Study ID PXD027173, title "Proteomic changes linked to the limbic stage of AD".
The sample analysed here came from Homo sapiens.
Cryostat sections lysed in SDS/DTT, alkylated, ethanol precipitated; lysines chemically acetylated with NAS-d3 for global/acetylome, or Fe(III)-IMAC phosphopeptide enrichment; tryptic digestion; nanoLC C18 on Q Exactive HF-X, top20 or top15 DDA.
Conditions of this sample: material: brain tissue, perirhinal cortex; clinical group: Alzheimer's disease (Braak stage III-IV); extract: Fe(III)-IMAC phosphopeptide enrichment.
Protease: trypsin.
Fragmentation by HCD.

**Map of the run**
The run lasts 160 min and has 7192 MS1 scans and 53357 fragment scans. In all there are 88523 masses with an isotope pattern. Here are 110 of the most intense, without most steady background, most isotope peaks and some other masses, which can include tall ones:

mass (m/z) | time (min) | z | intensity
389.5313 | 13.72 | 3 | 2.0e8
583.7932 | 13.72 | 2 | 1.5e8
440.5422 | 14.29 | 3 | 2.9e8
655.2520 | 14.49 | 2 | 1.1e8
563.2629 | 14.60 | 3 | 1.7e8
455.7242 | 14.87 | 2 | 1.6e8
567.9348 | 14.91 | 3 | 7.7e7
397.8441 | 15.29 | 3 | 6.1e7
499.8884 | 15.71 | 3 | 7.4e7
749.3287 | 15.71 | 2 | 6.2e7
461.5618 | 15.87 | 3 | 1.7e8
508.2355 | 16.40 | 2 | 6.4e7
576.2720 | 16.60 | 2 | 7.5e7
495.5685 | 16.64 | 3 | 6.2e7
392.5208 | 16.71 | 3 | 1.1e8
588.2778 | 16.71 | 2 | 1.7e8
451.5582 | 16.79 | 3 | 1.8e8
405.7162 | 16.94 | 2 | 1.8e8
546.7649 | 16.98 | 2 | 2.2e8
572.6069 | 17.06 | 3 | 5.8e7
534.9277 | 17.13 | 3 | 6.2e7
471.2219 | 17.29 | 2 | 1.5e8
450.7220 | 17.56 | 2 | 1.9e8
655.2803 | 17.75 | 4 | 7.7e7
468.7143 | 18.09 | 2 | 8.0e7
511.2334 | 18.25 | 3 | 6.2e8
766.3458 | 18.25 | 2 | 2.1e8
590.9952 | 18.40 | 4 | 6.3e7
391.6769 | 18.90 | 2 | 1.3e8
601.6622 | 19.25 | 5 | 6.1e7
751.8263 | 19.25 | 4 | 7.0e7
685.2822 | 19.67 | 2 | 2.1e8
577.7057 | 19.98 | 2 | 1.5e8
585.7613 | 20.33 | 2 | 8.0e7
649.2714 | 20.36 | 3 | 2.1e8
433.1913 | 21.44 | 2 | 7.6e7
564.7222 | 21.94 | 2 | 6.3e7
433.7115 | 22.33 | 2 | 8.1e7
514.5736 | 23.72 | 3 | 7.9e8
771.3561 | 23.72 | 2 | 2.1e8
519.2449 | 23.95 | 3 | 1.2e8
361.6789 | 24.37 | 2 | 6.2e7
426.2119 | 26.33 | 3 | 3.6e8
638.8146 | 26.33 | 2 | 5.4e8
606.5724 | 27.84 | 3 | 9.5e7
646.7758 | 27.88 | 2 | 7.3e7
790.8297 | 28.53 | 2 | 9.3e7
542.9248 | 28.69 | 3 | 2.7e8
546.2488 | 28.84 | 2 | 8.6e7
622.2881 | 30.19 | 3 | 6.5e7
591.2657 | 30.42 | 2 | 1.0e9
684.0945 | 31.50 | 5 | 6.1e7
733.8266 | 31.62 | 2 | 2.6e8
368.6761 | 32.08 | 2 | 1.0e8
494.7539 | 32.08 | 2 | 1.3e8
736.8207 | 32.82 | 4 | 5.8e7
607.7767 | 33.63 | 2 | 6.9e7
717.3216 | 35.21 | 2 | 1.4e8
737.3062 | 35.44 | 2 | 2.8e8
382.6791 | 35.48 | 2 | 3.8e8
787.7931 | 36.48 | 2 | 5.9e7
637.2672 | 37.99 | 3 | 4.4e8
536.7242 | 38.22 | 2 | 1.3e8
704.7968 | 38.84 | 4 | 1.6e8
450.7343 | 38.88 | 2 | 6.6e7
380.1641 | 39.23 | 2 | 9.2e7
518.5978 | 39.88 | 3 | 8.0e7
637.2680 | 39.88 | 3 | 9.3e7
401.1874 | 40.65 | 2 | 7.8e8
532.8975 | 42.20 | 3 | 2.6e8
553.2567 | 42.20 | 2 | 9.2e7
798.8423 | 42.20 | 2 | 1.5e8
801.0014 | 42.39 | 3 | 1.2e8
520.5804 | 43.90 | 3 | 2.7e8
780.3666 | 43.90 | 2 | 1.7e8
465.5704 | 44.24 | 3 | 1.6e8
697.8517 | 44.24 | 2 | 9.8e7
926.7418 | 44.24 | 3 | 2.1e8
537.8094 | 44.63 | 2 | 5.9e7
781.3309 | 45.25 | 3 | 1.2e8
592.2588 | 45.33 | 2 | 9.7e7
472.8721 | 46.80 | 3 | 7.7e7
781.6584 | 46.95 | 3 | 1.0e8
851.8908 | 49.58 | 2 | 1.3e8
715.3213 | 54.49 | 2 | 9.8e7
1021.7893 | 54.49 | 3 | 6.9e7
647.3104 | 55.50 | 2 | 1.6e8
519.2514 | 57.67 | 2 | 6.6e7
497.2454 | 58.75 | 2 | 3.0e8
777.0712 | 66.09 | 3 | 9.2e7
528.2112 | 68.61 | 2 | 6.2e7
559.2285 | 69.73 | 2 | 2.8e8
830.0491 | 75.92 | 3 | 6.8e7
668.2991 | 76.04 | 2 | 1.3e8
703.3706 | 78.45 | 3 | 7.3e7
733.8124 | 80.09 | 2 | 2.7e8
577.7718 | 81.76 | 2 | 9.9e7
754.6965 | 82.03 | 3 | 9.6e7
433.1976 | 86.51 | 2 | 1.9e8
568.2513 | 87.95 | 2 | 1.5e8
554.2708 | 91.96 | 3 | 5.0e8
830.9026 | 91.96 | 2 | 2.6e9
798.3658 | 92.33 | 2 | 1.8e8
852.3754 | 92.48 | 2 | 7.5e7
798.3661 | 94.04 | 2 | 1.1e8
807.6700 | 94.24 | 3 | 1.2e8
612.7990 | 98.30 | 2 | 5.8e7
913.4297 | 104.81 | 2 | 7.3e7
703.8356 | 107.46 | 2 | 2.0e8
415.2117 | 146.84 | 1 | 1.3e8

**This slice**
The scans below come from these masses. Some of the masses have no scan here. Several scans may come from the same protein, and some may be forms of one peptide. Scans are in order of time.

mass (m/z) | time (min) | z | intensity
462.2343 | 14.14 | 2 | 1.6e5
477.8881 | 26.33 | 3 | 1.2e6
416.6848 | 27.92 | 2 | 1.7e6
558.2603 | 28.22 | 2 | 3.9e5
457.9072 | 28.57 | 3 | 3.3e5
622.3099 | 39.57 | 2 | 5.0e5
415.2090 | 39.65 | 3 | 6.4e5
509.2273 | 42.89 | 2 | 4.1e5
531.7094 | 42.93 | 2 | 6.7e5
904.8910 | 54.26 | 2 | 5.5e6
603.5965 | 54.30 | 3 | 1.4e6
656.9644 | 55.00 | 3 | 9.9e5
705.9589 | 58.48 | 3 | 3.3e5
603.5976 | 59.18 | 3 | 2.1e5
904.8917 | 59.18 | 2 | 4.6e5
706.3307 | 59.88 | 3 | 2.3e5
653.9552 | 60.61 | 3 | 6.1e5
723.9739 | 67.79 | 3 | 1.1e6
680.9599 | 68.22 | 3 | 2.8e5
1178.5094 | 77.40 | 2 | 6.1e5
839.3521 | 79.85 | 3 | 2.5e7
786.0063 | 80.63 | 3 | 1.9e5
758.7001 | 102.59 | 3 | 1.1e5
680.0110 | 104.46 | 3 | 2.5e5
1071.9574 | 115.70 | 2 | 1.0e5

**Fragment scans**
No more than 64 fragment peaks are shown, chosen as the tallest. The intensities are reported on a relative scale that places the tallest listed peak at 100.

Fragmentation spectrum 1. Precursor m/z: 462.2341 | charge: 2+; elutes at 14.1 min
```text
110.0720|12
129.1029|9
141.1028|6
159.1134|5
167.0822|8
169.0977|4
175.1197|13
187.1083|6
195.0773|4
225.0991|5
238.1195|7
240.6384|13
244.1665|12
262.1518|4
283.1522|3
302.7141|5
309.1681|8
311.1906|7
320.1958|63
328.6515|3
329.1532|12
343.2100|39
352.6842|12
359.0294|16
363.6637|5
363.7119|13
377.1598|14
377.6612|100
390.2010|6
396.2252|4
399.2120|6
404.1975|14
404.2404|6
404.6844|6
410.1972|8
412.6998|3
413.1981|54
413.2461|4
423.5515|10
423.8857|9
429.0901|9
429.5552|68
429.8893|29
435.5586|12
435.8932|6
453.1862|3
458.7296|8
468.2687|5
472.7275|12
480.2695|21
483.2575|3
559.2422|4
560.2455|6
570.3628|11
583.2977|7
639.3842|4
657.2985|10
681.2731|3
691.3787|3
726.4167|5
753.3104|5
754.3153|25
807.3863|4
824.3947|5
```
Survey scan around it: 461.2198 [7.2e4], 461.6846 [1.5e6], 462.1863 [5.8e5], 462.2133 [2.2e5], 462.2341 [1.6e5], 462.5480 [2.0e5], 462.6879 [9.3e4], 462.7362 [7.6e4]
What it could be:
1) VSS(ph)PTKPK (prob. 98%)
Protein: General transcription factor 3C polypeptide 2 (GTF3C2, Q8WUA4)
Assignments: 320.1958: y_6-H3PO4++, 363.7119: y_7-H3PO4++, 244.1665: y_2, 570.3628: y_5, 129.1029: y_1-H2O, 187.1083: b_2, 726.4167: y_7-H3PO4, 824.3947: y_7, 159.1134: a_2, 169.0977: b_2-H2O, 639.3842: y_6-H3PO4, 413.2461: prec-H3PO4++, 412.6998: y_7++

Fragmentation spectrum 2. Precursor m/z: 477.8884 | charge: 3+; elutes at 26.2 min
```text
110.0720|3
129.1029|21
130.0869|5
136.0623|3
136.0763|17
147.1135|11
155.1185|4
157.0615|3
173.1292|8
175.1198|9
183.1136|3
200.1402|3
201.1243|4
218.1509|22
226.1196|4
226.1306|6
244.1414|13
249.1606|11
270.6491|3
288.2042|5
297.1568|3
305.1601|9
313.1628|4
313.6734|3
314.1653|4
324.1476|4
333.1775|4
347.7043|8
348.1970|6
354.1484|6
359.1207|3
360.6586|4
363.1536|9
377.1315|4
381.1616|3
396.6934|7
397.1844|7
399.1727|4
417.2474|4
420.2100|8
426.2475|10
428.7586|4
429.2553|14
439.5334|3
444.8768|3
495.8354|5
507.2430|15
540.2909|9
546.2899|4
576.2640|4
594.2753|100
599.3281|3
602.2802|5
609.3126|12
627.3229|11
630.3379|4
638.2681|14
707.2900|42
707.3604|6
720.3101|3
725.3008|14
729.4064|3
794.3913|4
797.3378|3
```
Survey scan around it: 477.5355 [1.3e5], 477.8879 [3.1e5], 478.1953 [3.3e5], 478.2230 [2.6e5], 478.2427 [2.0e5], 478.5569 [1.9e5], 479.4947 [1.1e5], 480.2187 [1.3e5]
What it could be:
1) RSS(ph)LNSISSSDAK (prob. 80%)
2) RS(ph)SLNSISSSDAK (prob. 20%)
Localization is not certain.
Protein: Dual specificity calcium/calmodulin-dependent 3',5'-cyclic nucleotide phosphodiesterase 1C (PDE1C, Q14123)
Assignments, assuming the first: 594.2753: y_6, 707.2900: b_6-H2O, 218.1509: y_2, 129.1029: y_1-H2O, 507.2430: y_5, 725.3008: b_6, 638.2681: b_5, 244.1414: b_2, 147.1135: y_1, 627.3229: b_6-H3PO4, 426.2475: b_4-H3PO4, 363.1536: b_6++, 540.2909: b_5-H3PO4, 420.2100: y_4, 707.3604: y_7, 226.1306: b_2-H2O, 354.1484: b_6-H2O++, 130.0869: y_1-NH3, 314.1653: b_6-H3PO4++, 576.2640: y_6-H2O, 794.3913: y_8, 313.1628: b_3-H3PO4, 377.1315: internal-SSSD, 201.1243: y_2-NH3, 333.1775: y_3, 200.1402: y_2-H2O, 270.6491: b_5-H3PO4++

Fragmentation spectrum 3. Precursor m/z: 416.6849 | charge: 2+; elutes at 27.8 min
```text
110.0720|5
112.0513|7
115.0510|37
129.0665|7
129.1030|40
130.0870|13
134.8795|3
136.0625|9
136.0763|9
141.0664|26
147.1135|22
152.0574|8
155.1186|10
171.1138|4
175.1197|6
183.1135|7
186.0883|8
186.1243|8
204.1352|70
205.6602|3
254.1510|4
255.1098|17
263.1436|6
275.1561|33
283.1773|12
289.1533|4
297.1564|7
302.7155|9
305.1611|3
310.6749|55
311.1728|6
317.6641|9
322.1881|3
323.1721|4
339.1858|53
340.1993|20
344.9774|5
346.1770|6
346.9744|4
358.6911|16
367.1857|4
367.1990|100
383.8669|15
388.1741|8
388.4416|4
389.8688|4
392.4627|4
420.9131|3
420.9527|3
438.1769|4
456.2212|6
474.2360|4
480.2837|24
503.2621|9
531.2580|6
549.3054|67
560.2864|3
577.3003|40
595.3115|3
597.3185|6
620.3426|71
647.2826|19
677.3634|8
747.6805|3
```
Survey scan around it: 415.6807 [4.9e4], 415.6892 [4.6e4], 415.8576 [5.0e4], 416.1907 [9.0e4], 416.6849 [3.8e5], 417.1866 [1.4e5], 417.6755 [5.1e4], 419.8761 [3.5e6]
What it could be:
1) GGAS(ph)IYGK (prob. 99%)
Protein: Peptidyl-prolyl cis-trans isomerase-like 1 (PPIL1, Q9Y3C6)
Assignments: 367.1990: y_3, 620.3426: y_6-H3PO4, 204.1352: y_2, 549.3054: y_5-H3PO4, 310.6749: y_6-H3PO4++, 339.1858: y_7-H3PO4++, 129.1030: y_1-H2O, 115.0510: b_2, 275.1561: y_5-H3PO4++, 480.2837: y_4, 147.1135: y_1, 647.2826: y_5, 255.1098: b_4-H3PO4, 130.0870: y_1-NH3, 136.0763: imm. Y, 677.3634: y_7-H3PO4, 186.0883: b_3, 186.1243: y_2-H2O, 388.1741: y_7++, 129.0665: internal-GA, 531.2580: b_6-H3PO4

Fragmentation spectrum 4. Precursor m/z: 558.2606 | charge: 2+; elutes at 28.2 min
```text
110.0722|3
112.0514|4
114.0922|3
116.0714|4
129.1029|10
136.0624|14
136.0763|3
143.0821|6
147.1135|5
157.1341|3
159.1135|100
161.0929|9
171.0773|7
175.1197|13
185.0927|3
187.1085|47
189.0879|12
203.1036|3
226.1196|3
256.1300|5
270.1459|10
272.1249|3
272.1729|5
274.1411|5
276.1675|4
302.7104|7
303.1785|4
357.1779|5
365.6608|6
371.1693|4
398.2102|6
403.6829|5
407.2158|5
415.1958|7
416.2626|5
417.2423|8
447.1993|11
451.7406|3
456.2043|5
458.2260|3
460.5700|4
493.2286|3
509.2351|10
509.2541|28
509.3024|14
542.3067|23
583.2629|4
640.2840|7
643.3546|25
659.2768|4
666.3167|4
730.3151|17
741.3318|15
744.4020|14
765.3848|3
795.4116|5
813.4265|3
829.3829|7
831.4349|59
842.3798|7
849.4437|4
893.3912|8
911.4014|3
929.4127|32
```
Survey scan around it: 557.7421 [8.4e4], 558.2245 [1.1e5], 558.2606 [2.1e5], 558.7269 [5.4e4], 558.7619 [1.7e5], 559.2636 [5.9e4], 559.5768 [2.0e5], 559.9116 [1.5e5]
What it could be:
1) SVSTTGS(ph)LQR (prob. 99%)
Protein: CLIP-associating protein 1 (CLASP1, Q7Z460)
Assignments: 159.1135: a_2, 831.4349: y_8-H3PO4, 187.1085: b_2, 929.4127: y_8, 643.3546: y_6-H3PO4, 542.3067: y_5-H3PO4, 741.3318: y_6, 744.4020: y_7-H3PO4, 175.1197: y_1, 189.0879: internal-ST, 161.0929: internal-ST-CO, 640.2840: y_5, 171.0773: internal-ST-H2O, 842.3798: y_7, 274.1411: b_3, 256.1300: b_3-H2O, 456.2043: y_8-H2O++, 416.2626: y_3, 357.1779: b_4-H2O, 371.1693: y_6++, 583.2629: y_4, 303.1785: y_2, 203.1036: internal-TT, 911.4014: y_8-H2O, 458.2260: b_5-H2O, 185.0927: internal-TT-H2O

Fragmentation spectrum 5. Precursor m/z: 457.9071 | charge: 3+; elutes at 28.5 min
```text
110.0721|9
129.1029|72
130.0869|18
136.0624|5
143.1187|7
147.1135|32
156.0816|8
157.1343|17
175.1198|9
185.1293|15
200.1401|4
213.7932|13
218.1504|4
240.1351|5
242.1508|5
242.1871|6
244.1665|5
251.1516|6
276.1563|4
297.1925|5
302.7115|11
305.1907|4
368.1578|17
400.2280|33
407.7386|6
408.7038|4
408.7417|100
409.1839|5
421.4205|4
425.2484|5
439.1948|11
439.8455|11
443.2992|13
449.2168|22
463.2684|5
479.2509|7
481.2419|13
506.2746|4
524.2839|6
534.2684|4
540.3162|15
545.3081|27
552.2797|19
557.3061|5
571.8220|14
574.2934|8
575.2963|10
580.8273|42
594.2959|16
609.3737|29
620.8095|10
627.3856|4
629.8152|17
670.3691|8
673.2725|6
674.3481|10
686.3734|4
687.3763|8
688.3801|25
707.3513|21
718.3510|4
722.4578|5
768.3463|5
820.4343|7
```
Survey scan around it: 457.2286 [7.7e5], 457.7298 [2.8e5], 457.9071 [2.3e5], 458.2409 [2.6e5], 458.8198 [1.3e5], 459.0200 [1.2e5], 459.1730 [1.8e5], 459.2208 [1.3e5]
What it could be:
1) IATEHIPS(ph)PAKK (prob. 98%)
Protein: Hydroxymethylglutaryl-CoA synthase, cytoplasmic (HMGCS1, Q01581)
Assignments: 129.1029: y_1-H2O, 580.8273: y_11-H3PO4++, 147.1135: y_1, 609.3737: y_6-H3PO4, 545.3081: y_10-H3PO4++, 707.3513: y_6, 552.2797: b_5, 130.0869: y_1-NH3, 157.1343: a_2, 629.8152: y_11++, 368.1578: internal-TEH, 594.2959: y_10++, 185.1293: b_2, 443.2992: y_4, 481.2419: internal-TEHI, 439.1948: internal-ATEH, 620.8095: y_11-H2O++, 110.0721: imm. H, 479.2509: y_8++, 820.4343: y_7, 524.2839: a_5, 722.4578: y_7-H3PO4, 297.1925: internal-PAK, 425.2484: prec-H3PO4+++, 534.2684: b_5-H2O, 305.1907: y_6-H3PO4++

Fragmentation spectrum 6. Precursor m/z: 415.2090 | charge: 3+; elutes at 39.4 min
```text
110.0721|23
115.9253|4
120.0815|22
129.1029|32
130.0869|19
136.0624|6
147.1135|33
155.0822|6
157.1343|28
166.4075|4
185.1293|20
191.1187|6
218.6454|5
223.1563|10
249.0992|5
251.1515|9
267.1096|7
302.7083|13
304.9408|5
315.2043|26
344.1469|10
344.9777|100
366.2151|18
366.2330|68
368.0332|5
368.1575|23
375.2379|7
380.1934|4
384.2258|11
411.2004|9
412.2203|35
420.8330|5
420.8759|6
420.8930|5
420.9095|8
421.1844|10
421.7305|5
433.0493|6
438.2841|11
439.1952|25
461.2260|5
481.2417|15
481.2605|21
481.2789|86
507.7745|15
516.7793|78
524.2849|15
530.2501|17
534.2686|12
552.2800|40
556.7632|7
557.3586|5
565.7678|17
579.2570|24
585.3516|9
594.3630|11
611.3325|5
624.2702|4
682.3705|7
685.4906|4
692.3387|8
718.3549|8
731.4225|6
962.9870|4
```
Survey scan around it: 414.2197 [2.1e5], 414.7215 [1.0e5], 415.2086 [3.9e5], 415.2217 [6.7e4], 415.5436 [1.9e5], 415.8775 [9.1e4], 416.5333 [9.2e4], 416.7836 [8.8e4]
Compared with scan 5, this peptide measures about 128.09 Da lighter. Recurring here: that scan's b_2, b_5 and y_1. Shifted by that mass, divided by the ion's charge: that scan's y_4 to 315.2043 (y_3 here), y_6 to 579.2570 (y_5 here), y_7 to 692.3387 (y_6 here), y_10++ to 530.2501 (y_9++ here), y_11++ to 565.7678 (y_10++ here).
What it could be:
1) IATEHIPS(ph)PAK (prob. 99%)
Protein: Hydroxymethylglutaryl-CoA synthase, cytoplasmic (HMGCS1, Q01581)
Assignments: 481.2789: y_5-H3PO4, 516.7793: y_10-H3PO4++, 552.2800: b_5, 147.1135: y_1, 129.1029: y_1-H2O, 157.1343: a_2, 315.2043: y_3, 439.1952: internal-ATEH, 579.2570: y_5, 368.1575: internal-TEH, 110.0721: imm. H, 481.2605: y_9-H3PO4++, 185.1293: b_2, 130.0869: y_1-NH3, 366.2151: y_7-H3PO4++, 530.2501: y_9++, 565.7678: y_10++, 524.2849: a_5, 481.2417: internal-TEHI, 534.2686: b_5-H2O, 594.3630: y_6-H3PO4, 384.2258: y_4-H3PO4, 223.1563: internal-HI-CO, 251.1515: internal-HI, 692.3387: y_6, 267.1096: internal-EH, 556.7632: y_10-H2O++, 731.4225: y_7-H3PO4, 249.0992: internal-EH-H2O, 380.1934: internal-EHI

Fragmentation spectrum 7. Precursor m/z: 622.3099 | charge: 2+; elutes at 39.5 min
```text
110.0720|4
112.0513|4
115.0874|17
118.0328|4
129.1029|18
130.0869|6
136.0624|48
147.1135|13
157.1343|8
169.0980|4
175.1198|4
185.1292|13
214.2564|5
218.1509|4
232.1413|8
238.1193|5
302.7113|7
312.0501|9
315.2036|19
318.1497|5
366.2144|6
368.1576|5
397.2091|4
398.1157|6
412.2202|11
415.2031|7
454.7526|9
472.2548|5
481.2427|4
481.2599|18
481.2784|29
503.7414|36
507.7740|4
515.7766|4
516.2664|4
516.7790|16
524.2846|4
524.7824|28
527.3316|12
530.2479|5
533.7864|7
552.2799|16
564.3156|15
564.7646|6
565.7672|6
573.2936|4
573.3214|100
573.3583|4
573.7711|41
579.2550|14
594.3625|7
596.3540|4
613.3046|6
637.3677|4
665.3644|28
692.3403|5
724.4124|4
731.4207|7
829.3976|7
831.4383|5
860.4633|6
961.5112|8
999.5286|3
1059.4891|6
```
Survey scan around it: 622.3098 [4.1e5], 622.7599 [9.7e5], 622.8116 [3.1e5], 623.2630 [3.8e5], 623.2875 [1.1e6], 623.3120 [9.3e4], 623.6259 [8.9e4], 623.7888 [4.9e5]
Same neutral mass as scan 6, in a different charge state and at about the same time. The peaks in common include that scan's b_2, b_5, y_1, y_3, y_5, y_6, y_9++ and y_10++.
What it could be:
1) IATEHIPS(ph)PAK (prob. 99%)
Protein: Hydroxymethylglutaryl-CoA synthase, cytoplasmic (HMGCS1, Q01581)
Assignments: 573.3214: prec-H3PO4++, 481.2784: y_5-H3PO4, 665.3644: b_6, 315.2036: y_3, 481.2599: y_9-H3PO4++, 129.1029: y_1-H2O, 516.7790: y_10-H3PO4++, 552.2799: b_5, 579.2550: y_5, 185.1292: b_2, 147.1135: y_1, 961.5112: y_9-H3PO4, 157.1343: a_2, 829.3976: y_7, 415.2031: y_7++, 594.3625: y_6-H3PO4, 731.4207: y_7-H3PO4, 613.3046: prec-H2O++, 565.7672: y_10++, 860.4633: y_8-H3PO4, 366.2144: y_7-H3PO4++, 1059.4891: y_9, 130.0869: y_1-NH3, 692.3403: y_6, 831.4383: b_8-H3PO4, 530.2479: y_9++, 368.1576: internal-TEH, 481.2427: internal-TEHI, 637.3677: a_6, 169.0980: internal-PA, 397.2091: b_4-H2O, 524.2846: a_5, 110.0720: imm. H, 218.1509: y_2, 999.5286: b_10-H3PO4

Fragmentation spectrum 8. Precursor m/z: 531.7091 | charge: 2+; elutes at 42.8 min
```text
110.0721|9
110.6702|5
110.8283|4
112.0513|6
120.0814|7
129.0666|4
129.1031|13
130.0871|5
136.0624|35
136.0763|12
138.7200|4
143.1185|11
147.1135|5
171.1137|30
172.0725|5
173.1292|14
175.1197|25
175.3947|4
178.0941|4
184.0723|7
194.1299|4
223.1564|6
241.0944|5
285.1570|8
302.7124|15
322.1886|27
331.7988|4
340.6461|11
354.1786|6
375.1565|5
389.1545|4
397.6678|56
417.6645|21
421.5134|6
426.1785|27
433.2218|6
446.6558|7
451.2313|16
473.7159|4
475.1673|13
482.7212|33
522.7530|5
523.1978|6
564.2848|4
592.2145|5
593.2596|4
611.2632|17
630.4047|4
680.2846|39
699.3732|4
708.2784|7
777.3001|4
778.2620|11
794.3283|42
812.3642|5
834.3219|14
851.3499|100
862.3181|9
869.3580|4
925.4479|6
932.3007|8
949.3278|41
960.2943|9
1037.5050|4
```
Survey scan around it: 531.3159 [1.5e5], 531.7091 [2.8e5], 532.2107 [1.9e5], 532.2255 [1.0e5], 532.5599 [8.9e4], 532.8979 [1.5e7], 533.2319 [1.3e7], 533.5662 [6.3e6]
What it could be:
1) LGNS(ph)C(cam)EFR (prob. 99%)
Protein: Double-stranded RNA-specific adenosine deaminase (ADAR, P55265)
Assignments: 851.3499: y_7-H3PO4, 397.6678: y_6-H3PO4++, 794.3283: y_6-H3PO4, 949.3278: y_7, 680.2846: y_5-H3PO4, 482.7212: prec-H3PO4++, 171.1137: b_2, 322.1886: y_2, 426.1785: y_7-H3PO4++, 175.1197: y_1, 611.2632: y_4, 451.2313: y_3, 475.1673: y_7++, 778.2620: y_5, 143.1185: a_2, 340.6461: y_5-H3PO4++, 932.3007: y_7-NH3, 285.1570: b_3, 120.0814: imm. F, 446.6558: y_6++, 523.1978: prec-NH3++, 433.2218: y_3-H2O, 354.1786: b_4-H3PO4, 172.0725: internal-GN

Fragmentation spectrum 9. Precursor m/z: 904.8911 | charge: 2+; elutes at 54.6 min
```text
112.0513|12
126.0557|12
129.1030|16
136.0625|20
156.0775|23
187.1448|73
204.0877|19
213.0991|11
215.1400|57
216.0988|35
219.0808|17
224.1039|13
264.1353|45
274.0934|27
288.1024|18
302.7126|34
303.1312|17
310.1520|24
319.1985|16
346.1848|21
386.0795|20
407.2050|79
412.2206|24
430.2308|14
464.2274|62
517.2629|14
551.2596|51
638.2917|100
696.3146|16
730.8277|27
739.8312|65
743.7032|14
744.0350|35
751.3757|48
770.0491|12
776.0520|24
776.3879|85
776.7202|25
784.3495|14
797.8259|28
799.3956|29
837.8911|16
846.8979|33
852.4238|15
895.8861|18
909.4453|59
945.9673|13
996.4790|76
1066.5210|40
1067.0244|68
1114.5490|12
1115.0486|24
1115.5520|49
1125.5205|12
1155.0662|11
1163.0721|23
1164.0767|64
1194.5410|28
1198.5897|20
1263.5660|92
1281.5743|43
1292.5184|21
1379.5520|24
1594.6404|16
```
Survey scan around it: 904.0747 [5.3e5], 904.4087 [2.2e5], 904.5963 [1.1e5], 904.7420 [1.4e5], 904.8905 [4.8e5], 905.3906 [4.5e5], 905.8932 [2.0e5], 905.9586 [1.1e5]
What it could be:
1) TLSQSS(ph)ESGTLSSGPPGH (prob. 99%)
Protein: Protein NDRG2 (NDRG2, Q9UN36)
Assignments: 638.2917: y_7, 407.2050: y_4, 996.4790: y_11, 187.1448: a_2, 464.2274: y_5, 909.4453: y_10, 215.1400: b_2, 551.2596: y_6, 751.3757: y_8, 1281.5743: y_14-H3PO4, 216.0988: internal-SQ, 797.8259: y_16++, 1194.5410: y_13-H3PO4, 412.2206: b_4-H2O, 310.1520: y_3, 1379.5520: y_14, 156.0775: y_1, 1292.5184: y_13, 895.8861: prec-H2O++, 303.1312: internal-SQS, 1594.6404: y_16, 852.4238: y_9, 430.2308: b_4, 517.2629: b_5, 1125.5205: y_12, 213.0991: y_2

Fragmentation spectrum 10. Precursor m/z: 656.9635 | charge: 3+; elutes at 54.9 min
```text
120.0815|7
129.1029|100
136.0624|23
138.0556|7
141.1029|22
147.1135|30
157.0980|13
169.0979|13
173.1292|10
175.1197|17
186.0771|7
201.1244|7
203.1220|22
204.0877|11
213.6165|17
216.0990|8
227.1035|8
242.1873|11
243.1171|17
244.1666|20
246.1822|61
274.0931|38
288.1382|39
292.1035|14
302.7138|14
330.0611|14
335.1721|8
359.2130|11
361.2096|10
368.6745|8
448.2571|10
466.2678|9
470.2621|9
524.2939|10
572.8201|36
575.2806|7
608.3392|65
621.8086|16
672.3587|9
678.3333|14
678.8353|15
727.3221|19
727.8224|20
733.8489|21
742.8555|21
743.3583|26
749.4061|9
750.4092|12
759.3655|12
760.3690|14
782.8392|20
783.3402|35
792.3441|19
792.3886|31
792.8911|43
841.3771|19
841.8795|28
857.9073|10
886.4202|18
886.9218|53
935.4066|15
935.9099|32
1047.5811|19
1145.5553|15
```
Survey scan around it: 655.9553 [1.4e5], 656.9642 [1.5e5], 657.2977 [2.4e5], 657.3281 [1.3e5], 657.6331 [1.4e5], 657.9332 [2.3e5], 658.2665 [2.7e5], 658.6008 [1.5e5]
What it could be:
1) VGMVETNS(ph)QDRPVDDVK (prob. 55%)
2) VGMVET(ph)NSQDRPVDDVK (prob. 40%)
Localization is not certain.
Protein: Peptidyl-prolyl cis-trans isomerase-like 1 (PPIL1, Q9Y3C6)
Assignments, assuming the first: 129.1029: a_2, 246.1822: y_2, 792.8911: y_14-H3PO4++ M+1, 288.1382: b_3, 783.3402: y_13-H2O++ M+1, 935.9099: y_16++ M+1, 792.3886: y_14-H3PO4++, 147.1135: y_1, 841.8795: y_14++ M+1, 743.3583: y_13-H3PO4++ M+1, 742.8555: y_13-H3PO4++, 782.8392: y_13-H2O++, 727.8224: y_12++ M+1, 841.3771: y_14++, 727.3221: y_12++, 886.4202: y_16-H3PO4++, 678.8353: y_12-H3PO4++ M+1, 935.4066: y_16++, 678.3333: y_12-H3PO4++, 157.0980: b_2, 361.2096: y_3, 857.9073: y_15-H3PO4++, 672.3587: y_6

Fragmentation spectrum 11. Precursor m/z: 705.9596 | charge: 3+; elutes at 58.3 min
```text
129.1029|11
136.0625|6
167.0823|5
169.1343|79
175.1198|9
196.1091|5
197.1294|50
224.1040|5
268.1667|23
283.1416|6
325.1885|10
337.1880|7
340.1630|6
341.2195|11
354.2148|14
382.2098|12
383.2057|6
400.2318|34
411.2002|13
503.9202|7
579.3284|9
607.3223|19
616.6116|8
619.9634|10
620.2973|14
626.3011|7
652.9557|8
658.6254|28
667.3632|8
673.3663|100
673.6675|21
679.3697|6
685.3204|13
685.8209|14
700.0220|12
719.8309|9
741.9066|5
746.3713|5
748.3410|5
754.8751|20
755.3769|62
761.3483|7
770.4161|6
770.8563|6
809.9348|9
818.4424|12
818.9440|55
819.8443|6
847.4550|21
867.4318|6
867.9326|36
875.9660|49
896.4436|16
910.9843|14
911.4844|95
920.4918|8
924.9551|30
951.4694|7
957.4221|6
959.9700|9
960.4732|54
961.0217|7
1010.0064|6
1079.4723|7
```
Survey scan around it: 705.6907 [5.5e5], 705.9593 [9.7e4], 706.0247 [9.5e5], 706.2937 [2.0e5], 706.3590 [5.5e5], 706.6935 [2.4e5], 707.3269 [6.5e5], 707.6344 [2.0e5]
What it could be:
1) TS(ph)PLTS(ph)PTNC(cam)SHGGLSPSR (prob. 40%)
2) T(ph)SPLTS(ph)PTNC(cam)SHGGLSPSR (prob. 10%)
Localization is not certain.
Protein: CLIP-associating protein 1 (CLASP1, Q7Z460), if the peptide is right
Assignments, assuming the first: 673.3663: y_7, 685.8209: y_13++ M+1, 685.3204: y_13++, 175.1198: y_1, 719.8309: y_14-H3PO4++, 616.6116: y_17+++, 337.1880: y_7++

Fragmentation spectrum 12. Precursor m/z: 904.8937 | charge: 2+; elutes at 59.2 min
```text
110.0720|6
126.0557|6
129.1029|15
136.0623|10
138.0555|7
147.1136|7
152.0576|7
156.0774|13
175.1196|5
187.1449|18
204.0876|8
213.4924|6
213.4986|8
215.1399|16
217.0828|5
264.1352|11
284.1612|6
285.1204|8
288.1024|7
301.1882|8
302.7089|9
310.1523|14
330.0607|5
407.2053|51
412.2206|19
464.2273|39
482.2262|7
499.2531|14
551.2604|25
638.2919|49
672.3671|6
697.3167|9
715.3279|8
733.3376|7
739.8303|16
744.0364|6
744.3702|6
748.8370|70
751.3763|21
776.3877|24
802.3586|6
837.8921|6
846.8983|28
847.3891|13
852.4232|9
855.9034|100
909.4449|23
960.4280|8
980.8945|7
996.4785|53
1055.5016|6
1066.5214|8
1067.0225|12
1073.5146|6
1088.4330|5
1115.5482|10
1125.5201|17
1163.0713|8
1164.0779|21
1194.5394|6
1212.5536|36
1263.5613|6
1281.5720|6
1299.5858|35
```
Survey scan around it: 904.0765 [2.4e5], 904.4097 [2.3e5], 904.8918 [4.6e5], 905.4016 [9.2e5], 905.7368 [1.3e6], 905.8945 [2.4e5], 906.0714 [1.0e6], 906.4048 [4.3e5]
Same precursor as scan 9, but 5 min later. A modification may sit on another residue here, which would move the fragments between the two sites. The peaks in common include that scan's y_5, y_6, y_7, y_8, y_9, y_10, y_11 and y_12.
What it could be:
1) TLS(ph)QSSESGTLSSGPPGH (prob. 98%)
Protein: Protein NDRG2 (NDRG2, Q9UN36)
Assignments: 855.9034: prec-H3PO4++, 748.8370: y_16-H3PO4++, 996.4785: y_11, 407.2053: y_4, 638.2919: y_7, 464.2273: y_5, 1212.5536: y_13, 1299.5858: y_14, 551.2604: y_6, 909.4449: y_10, 751.3763: y_8, 412.2206: b_4-H3PO4, 187.1449: a_2, 1125.5201: y_12, 215.1399: b_2, 310.1523: y_3, 499.2531: b_5-H3PO4, 156.0774: y_1, 852.4232: y_9, 960.4280: b_10-H3PO4, 715.3279: b_7-H3PO4, 284.1612: b_3-H3PO4, 1281.5720: y_14-H2O, 110.0720: imm. H, 1073.5146: b_11-H3PO4, 1194.5394: y_13-H2O, 802.3586: b_8-H3PO4, 217.0828: internal-SE

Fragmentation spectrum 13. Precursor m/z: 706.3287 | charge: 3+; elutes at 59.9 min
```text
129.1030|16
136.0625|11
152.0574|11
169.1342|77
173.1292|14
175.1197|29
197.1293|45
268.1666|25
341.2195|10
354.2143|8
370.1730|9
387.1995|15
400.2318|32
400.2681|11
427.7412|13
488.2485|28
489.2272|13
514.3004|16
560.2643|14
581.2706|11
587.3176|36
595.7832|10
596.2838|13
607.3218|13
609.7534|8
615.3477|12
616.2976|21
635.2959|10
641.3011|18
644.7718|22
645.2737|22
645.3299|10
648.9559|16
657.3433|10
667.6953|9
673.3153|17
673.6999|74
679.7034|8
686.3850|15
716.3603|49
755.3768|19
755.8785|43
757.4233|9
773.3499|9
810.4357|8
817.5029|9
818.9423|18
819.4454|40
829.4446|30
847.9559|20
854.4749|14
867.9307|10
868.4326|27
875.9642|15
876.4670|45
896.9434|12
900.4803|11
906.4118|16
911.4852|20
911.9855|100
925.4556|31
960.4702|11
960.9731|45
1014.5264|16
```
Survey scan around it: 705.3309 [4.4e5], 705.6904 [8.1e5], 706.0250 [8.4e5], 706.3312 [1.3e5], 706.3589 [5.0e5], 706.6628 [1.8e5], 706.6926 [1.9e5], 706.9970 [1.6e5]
What it could be:
1) T(ph)VQHQDSQVNALEVTPDR (prob. 60%)
2) TVQHQDS(ph)QVNALEVTPDR (prob. 40%)
Localization is not certain.
Protein: Target of rapamycin complex subunit LST8 (MLST8, Q9BVC4)
Assignments, assuming the first: 716.3603: y_6, 587.3176: y_5, 829.4446: y_7, 175.1197: y_1, 488.2485: y_4, 645.2737: b_11++ M+1, 644.7718: b_11++, 906.4118: b_8-H3PO4, 1014.5264: y_9, 387.1995: y_3, 560.2643: b_10-H3PO4++, 596.2838: b_11-H3PO4++ M+1, 900.4803: y_8, 595.7832: b_11-H3PO4++, 370.1730: y_3-NH3

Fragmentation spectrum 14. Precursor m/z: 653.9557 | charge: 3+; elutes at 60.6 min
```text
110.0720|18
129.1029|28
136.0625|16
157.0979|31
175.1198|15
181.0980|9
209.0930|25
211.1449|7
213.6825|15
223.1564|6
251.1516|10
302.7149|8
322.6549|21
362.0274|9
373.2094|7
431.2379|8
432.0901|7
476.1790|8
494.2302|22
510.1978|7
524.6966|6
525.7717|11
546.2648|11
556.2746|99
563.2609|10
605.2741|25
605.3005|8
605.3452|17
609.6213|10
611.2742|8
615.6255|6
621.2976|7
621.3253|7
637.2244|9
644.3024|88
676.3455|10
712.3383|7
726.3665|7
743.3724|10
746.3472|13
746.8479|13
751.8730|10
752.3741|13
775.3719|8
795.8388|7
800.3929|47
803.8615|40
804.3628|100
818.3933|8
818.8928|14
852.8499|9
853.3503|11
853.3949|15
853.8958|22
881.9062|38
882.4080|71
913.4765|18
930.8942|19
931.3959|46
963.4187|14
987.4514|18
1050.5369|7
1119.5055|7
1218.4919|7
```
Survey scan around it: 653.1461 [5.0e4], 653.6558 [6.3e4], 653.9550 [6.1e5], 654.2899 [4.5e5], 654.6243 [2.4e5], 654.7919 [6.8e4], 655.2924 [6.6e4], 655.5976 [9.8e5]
What it could be:
1) VGVDS(ph)DQEHLGVPENER (prob. 99%)
Protein: Sodium/hydrogen exchanger 6 (SLC9A6, Q92581)
Assignments: 644.3024: y_5, 882.4080: y_16-H3PO4++ M+1, 800.3929: y_7, 803.8615: y_14-H3PO4++, 881.9062: y_16-H3PO4++, 157.0979: b_2, 129.1029: a_2, 853.8958: y_15-H3PO4++ M+1, 322.6549: y_5++, 930.8942: y_16++, 110.0720: imm. H, 913.4765: y_8, 175.1198: y_1, 853.3949: y_15-H3PO4++, 746.8479: y_13-H3PO4++ M+1, 746.3472: y_13-H3PO4++, 525.7717: y_9++, 853.3503: y_14++ M+1, 743.3724: y_6, 852.8499: y_14++, 1119.5055: b_11-H3PO4, 621.2976: prec-H3PO4+++, 510.1978: internal-DQEH, 1050.5369: y_9

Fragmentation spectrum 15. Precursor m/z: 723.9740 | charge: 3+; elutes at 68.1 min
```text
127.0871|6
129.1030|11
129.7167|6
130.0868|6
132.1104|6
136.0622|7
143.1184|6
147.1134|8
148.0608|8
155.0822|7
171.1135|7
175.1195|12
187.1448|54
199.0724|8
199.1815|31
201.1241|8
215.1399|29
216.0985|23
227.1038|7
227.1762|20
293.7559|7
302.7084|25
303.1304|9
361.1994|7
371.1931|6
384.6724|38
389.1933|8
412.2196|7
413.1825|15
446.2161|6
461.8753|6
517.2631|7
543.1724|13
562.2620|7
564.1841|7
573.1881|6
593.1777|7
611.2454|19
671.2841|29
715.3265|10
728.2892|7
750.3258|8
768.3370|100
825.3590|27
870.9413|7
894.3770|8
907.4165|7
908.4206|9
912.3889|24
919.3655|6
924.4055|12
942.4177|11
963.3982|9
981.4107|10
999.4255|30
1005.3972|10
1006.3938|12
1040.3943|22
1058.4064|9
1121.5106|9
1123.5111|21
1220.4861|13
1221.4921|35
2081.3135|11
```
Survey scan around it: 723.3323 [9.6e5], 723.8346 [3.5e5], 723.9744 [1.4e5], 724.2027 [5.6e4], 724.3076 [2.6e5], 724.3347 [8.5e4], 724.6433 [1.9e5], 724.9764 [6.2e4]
Compared with scan 12, the neutral mass is about 361.13 Da heavier. The peaks in common include that scan's b_2. Moved by the same mass: that scan's y_3 to 671.2841 (y_6 here), y_4 to 768.3370 (y_7 here), y_5 to 825.3590 (y_8 here), y_6 to 912.3889 (y_9 here), y_7 to 999.4255 (y_10 here).
What it could be:
1) TLSQSS(ph)ESGTLSSGPPGHTME (prob. 50%)
2) TLSQSSES(ph)GTLSSGPPGHTME (prob. 35%)
3) TLS(ph)QSSESGTLSSGPPGHTME (prob. 5%)
Localization is not certain.
Protein: Protein NDRG2 (NDRG2, Q9UN36)
Assignments, assuming the first: 768.3370: y_7, 187.1448: a_2, 384.6724: y_7++, 999.4255: y_10, 671.2841: y_6, 215.1399: b_2, 825.3590: y_8, 912.3889: y_9, 216.0985: internal-SQ, 1040.3943: b_10-H2O, 413.1825: y_8++, 981.4107: y_10-H2O, 715.3265: b_7-H3PO4, 1058.4064: b_10, 303.1304: internal-SQS, 201.1241: internal-LS, 894.3770: y_9-H2O, 148.0608: y_1, 389.1933: internal-PPGH, 750.3258: y_7-H2O, 155.0822: internal-GP, 412.2196: b_4-H2O, 517.2631: b_5, 127.0871: internal-GP-CO

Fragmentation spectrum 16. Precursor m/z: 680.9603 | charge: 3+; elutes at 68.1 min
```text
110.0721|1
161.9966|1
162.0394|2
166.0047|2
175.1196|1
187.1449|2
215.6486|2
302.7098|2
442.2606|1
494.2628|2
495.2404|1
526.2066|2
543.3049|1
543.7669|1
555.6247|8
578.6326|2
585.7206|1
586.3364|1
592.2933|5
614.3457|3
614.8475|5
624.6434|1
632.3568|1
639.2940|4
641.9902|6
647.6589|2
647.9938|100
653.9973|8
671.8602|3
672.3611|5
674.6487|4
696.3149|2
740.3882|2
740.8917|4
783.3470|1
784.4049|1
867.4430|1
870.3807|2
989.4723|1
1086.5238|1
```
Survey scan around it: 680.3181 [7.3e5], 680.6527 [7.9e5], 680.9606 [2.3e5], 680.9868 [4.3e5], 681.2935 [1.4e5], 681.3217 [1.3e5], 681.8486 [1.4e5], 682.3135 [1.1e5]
What it could be:
1) TLSQSSESGT(ph)LSSGPPGHTM (prob. 15%)
2) TLSQSSES(ph)GTLSSGPPGHTM (prob. 10%)
3) TLSQSS(ph)ESGTLSSGPPGHTM (prob. 10%)
4) TLSQS(ph)SESGTLSSGPPGHTM (prob. 10%)
Localization is not certain.
Protein: Protein NDRG2 (NDRG2, Q9UN36), if the peptide is right
Assignments, assuming the first: 639.2940: y_6, 187.1449: a_2, 870.3807: y_9, 696.3149: y_7, 783.3470: y_8, 110.0721: imm. H

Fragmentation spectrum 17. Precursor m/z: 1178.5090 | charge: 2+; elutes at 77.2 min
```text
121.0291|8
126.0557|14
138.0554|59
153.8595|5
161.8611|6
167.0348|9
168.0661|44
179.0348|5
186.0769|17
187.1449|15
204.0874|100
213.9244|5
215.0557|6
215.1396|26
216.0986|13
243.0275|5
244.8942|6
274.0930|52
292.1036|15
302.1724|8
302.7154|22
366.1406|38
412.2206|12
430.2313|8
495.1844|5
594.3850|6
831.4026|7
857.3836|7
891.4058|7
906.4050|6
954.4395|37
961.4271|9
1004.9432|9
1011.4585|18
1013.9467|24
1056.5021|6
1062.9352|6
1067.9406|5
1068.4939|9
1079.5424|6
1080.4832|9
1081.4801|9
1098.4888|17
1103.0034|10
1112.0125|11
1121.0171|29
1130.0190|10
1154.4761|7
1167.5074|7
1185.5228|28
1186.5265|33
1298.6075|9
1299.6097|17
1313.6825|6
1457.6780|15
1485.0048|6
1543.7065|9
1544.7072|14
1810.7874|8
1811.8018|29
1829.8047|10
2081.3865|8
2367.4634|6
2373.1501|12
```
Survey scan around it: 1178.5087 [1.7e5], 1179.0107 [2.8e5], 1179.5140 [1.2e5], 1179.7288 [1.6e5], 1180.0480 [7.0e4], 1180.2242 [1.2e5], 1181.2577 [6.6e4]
Relative to scan 12, this peptide measures about 547.23 Da heavier. The peaks in common include that scan's b_2. Shifted by that mass: that scan's y_3 to 857.3836 (y_8 here), y_4 to 954.4395 (y_9 here), y_5 to 1011.4585 (y_10 here), y_6 to 1098.4888 (y_11 here), y_7 to 1185.5228 (y_12 here).
What it could be:
1) TLSQS(ph)SESGTLSSGPPGHTMEVS (prob. 50%)
2) TLSQSS(ph)ESGTLSSGPPGHTMEVS (prob. 35%)
Localization is not certain.
Protein: Protein NDRG2 (NDRG2, Q9UN36)
Assignments, assuming the first: 954.4395: y_9, 1186.5265: y_12 M+1, 1185.5228: y_12, 215.1396: b_2, 1011.4585: y_10, 1098.4888: y_11, 187.1449: a_2, 1544.7072: y_16 M+1, 412.2206: b_4-H2O, 1543.7065: y_16, 1081.4801: y_11-H2O M+1, 1298.6075: y_13, 1080.4832: y_11-H2O, 302.1724: b_3, 430.2313: b_4, 857.3836: y_8, 1167.5074: y_12-H2O, 1062.9352: y_21-NH3++, 1067.9406: b_21-NH3++

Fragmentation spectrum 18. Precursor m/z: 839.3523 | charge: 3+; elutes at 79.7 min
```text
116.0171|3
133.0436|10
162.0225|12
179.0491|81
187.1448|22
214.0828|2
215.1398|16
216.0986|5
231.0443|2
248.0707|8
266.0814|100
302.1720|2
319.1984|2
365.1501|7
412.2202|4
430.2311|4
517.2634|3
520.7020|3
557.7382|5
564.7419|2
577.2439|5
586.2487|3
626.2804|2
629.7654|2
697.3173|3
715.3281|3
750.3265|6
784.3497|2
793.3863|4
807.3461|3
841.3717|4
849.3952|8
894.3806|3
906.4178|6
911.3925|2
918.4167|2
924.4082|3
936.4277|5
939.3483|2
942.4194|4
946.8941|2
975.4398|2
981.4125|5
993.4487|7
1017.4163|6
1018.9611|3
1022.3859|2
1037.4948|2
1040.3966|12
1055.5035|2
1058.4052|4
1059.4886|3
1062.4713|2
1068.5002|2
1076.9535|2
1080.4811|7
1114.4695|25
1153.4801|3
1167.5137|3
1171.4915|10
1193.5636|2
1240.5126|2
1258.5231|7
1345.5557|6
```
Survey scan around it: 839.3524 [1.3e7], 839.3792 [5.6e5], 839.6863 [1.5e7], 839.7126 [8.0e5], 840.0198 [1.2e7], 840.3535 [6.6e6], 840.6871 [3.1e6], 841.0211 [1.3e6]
Against scan 12, the neutral mass is about 707.26 Da heavier. The peaks in common include scan 12's b_2. Moved by the same mass: that scan's y_3 to 1017.4163 (y_9 here), y_4 to 1114.4695 (y_10 here).
What it could be:
1) TLSQSS(ph)ESGTLSSGPPGHTMEVSC(cam) (prob. 65%)
2) TLSQSSES(ph)GTLSSGPPGHTMEVSC(cam) (prob. 30%)
Localization is not certain.
Protein: Protein NDRG2 (NDRG2, Q9UN36)
Assignments, assuming the first: 266.0814: y_2, 179.0491: y_1, 1114.4695: y_10, 187.1448: a_2, 215.1398: b_2, 1040.3966: b_10-H2O, 133.0436: imm. C(cam), 1171.4915: b_11, 248.0707: y_2-H2O, 365.1501: y_3, 1258.5231: b_12, 1017.4163: y_9, 1345.5557: b_13, 557.7382: y_10++, 216.0986: internal-SQ, 577.2439: y_11-H2O++, 1058.4052: b_10, 430.2311: b_4, 412.2202: b_4-H2O, 715.3281: b_7-H3PO4, 1153.4801: b_11-H2O, 586.2487: y_11++, 517.2634: b_5, 302.1720: b_3, 629.7654: y_12++, 1240.5126: b_12-H2O, 939.3483: b_9-H2O

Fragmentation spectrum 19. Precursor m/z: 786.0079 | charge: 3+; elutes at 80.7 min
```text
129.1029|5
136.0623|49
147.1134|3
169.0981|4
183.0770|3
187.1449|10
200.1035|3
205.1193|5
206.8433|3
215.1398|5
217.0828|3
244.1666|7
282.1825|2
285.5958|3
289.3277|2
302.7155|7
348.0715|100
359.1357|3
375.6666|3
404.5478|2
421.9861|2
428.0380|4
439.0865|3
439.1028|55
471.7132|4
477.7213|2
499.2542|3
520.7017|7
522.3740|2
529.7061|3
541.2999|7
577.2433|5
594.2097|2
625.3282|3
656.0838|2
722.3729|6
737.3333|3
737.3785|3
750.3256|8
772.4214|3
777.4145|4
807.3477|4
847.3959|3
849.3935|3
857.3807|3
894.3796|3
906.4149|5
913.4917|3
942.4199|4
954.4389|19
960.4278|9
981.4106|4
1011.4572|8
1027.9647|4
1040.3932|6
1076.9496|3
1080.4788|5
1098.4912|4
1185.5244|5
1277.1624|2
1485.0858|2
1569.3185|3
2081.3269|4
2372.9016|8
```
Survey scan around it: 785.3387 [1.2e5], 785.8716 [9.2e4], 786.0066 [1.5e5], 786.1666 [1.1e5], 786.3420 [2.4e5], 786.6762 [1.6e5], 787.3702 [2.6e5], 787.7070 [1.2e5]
What it could be:
1) TLS(ph)QSSESGTLSSGPPGHTMEVS (prob. 30%)
2) TLSQS(ph)SESGTLSSGPPGHTMEVS (prob. 25%)
3) TLSQSSES(ph)GTLSSGPPGHTMEVS (prob. 15%)
4) TLSQSS(ph)ESGTLSSGPPGHTMEVS (prob. 15%)
Localization is not certain.
Protein: Protein NDRG2 (NDRG2, Q9UN36)
Assignments, assuming the first: 954.4389: y_9, 187.1449: a_2, 960.4278: b_10-H3PO4, 1011.4572: y_10, 1040.3932: b_10-H2O, 1185.5244: y_12, 215.1398: b_2, 205.1193: y_2, 1080.4788: y_11-H2O, 1098.4912: y_11, 857.3807: y_8, 499.2542: b_5-H3PO4, 477.7213: y_9++

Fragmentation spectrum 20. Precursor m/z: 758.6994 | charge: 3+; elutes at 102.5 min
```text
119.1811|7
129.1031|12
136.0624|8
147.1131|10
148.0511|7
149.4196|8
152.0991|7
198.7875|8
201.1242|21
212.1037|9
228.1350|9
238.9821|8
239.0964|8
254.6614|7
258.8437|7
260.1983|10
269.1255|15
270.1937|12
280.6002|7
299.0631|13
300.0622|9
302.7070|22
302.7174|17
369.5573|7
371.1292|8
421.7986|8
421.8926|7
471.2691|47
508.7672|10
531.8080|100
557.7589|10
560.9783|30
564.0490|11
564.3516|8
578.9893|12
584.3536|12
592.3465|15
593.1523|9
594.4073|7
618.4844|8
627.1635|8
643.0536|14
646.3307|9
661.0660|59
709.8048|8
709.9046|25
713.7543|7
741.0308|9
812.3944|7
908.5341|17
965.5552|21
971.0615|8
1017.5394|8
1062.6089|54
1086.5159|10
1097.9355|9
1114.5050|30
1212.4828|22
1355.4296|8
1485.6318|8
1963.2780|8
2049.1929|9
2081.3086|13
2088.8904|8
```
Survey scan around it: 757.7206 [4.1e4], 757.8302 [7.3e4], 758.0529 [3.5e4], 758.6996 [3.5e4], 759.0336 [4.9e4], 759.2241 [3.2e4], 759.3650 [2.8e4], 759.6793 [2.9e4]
What it could be:
1) RLS(ph)PPGGSGS(ph)GVPGGGPLLPAAGR (prob. 45%)
2) RLS(ph)PPGGS(ph)GSGVPGGGPLLPAAGR (prob. 30%)
3) RLSPPGGS(ph)GS(ph)GVPGGGPLLPAAGR (prob. 15%)
Localization is not certain.
Protein: Neuroligin-2 (NLGN2, Q8NFZ4)
Assignments, assuming the first: 531.8080: y_12++, 1062.6089: y_12, 471.2691: y_5, 1114.5050: b_12-H3PO4, 1212.4828: b_12, 965.5552: y_11, 908.5341: y_10, 269.1255: internal-PGGG, 584.3536: y_6, 270.1937: b_2, 557.7589: b_12-H3PO4++, 212.1037: internal-PGG

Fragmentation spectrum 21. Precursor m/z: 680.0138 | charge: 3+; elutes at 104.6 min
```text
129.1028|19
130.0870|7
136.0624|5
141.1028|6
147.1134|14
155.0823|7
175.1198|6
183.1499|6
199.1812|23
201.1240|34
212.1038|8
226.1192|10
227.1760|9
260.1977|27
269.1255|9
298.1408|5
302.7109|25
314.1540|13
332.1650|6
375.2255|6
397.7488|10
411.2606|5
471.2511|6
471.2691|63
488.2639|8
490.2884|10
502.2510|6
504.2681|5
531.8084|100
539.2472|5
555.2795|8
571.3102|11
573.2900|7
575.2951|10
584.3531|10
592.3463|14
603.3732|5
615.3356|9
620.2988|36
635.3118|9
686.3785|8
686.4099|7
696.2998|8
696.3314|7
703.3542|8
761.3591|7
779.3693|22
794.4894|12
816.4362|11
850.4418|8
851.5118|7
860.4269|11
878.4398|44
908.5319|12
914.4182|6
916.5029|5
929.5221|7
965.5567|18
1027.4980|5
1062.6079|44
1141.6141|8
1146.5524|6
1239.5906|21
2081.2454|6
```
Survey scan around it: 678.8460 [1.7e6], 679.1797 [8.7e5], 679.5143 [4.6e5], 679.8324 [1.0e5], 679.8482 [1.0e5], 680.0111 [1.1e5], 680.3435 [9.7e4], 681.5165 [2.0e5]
What it could be:
1) LSPPGGS(ph)GSGVPGGGPLLPAAGR (prob. 55%)
2) LSPPGGSGS(ph)GVPGGGPLLPAAGR (prob. 35%)
3) LS(ph)PPGGSGSGVPGGGPLLPAAGR (prob. 10%)
Localization is not certain.
Protein: Neuroligin-2 (NLGN2, Q8NFZ4)
Assignments, assuming the first: 531.8084: y_12++, 471.2691: y_5, 878.4398: b_11-H3PO4, 1062.6079: y_12, 201.1240: b_2, 199.1812: internal-LL-CO, 779.3693: b_10-H3PO4, 965.5567: y_11, 908.5319: y_10, 794.4894: y_8, 584.3531: y_6, 397.7488: y_8++, 269.1255: internal-PGGG, 635.3118: b_8-H3PO4, 227.1760: internal-LL, 212.1038: internal-PGG, 155.0823: internal-PG, 851.5118: y_9, 175.1198: y_1, 1146.5524: b_15-H3PO4

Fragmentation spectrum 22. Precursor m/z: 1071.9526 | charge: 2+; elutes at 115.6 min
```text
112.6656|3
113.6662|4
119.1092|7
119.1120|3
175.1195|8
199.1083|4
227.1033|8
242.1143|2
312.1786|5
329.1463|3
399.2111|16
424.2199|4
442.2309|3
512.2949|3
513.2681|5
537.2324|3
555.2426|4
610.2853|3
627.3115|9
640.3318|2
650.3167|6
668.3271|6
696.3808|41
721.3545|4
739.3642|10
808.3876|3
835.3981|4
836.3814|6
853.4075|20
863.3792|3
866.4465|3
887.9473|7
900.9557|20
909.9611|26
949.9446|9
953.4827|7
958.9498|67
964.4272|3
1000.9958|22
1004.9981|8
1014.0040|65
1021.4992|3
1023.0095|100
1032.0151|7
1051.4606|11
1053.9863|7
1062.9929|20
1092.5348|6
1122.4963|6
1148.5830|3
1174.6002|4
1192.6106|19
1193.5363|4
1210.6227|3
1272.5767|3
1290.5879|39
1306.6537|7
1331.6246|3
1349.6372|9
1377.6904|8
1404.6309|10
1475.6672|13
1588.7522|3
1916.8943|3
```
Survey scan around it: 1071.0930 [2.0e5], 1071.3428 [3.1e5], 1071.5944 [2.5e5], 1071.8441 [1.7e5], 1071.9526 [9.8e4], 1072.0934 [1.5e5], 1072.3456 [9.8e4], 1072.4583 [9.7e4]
What it could be:
1) GSMSDGSYS(ph)PDYSLAAVDLK (prob. 30%)
2) GSMSDGS(ph)YSPDYSLAAVDLK (prob. 10%)
3) GSMS(ph)DGSYSPDYSLAAVDLK (prob. 5%)
4) GSMSDGSYSPDYS(ph)LAAVDLK (prob. 5%)
Localization is not certain.
Protein: Dual specificity calcium/calmodulin-dependent 3',5'-cyclic nucleotide phosphodiesterase 1A (PDE1A, P54750), if the peptide is right
Assignments, assuming the first: 1174.6002: y_11-NH3

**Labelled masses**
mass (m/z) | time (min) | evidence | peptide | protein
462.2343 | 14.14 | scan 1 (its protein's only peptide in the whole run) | VSS(ph)PTKPK | GTF3C2 (rests on one peptide)
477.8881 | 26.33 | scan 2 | RSS(ph)LNSISSSDAK (site uncertain) | PDE1C
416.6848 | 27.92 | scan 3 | GGAS(ph)IYGK | PPIL1
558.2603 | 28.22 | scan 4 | SVSTTGS(ph)LQR | CLASP1
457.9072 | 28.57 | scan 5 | IATEHIPS(ph)PAKK | HMGCS1
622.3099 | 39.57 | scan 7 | IATEHIPS(ph)PAK | HMGCS1
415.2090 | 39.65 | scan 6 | IATEHIPS(ph)PAK | HMGCS1
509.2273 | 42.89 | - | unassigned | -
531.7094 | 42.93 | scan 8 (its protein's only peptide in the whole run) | LGNS(ph)C(cam)EFR | ADAR (rests on one peptide)
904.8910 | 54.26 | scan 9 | TLSQSS(ph)ESGTLSSGPPGH | NDRG2
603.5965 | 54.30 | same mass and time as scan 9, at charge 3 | TLSQSS(ph)ESGTLSSGPPGH | NDRG2
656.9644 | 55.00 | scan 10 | VGMVETNS(ph)QDRPVDDVK (site uncertain) | PPIL1
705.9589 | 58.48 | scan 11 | TS(ph)PLTS(ph)PTNC(cam)SHGGLSPSR (only a guess) | CLASP1, if the peptide is right
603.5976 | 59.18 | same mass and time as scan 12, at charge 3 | TLS(ph)QSSESGTLSSGPPGH | NDRG2
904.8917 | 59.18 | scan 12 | TLS(ph)QSSESGTLSSGPPGH | NDRG2
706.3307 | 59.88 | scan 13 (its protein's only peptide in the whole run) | T(ph)VQHQDSQVNALEVTPDR (site uncertain) | MLST8 (rests on one peptide)
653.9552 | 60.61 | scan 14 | VGVDS(ph)DQEHLGVPENER | SLC9A6
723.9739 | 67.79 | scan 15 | TLSQSS(ph)ESGTLSSGPPGHTME (site uncertain) | NDRG2
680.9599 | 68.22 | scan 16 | TLSQSSESGT(ph)LSSGPPGHTM (only a guess) | NDRG2, if the peptide is right
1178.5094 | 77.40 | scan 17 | TLSQS(ph)SESGTLSSGPPGHTMEVS (site uncertain) | NDRG2
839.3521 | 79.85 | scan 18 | TLSQSS(ph)ESGTLSSGPPGHTMEVSC(cam) (site uncertain) | NDRG2
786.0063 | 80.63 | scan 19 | TLS(ph)QSSESGTLSSGPPGHTMEVS (site uncertain) | NDRG2
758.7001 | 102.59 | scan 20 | RLS(ph)PPGGSGS(ph)GVPGGGPLLPAAGR (site uncertain) | NLGN2
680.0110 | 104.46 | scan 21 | LSPPGGS(ph)GSGVPGGGPLLPAAGR (site uncertain) | NLGN2
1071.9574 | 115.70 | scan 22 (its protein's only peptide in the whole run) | GSMSDGSYS(ph)PDYSLAAVDLK (only a guess) | PDE1A, if the peptide is right (rests on one peptide)

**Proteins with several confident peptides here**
- Scans 3 and 10: 2 peptides of Peptidyl-prolyl cis-trans isomerase-like 1 (PPIL1, Q9Y3C6). These scans cover residues 73-80 and 142-158 of its 166 residues.
- Scans 5, 6 and 7: 2 peptides of Hydroxymethylglutaryl-CoA synthase, cytoplasmic (HMGCS1, Q01581). These scans cover residues 488-499 of its 520 residues.
- Scans 9, 12, 15, 17, 18 and 19: 4 peptides of Protein NDRG2 (NDRG2, Q9UN36). These scans cover residues 348-371 of its 371 residues. Scan 16 may belong here too.
- Scans 20 and 21: 2 peptides of Neuroligin-2 (NLGN2, Q8NFZ4). These scans cover residues 711-734 of its 835 residues.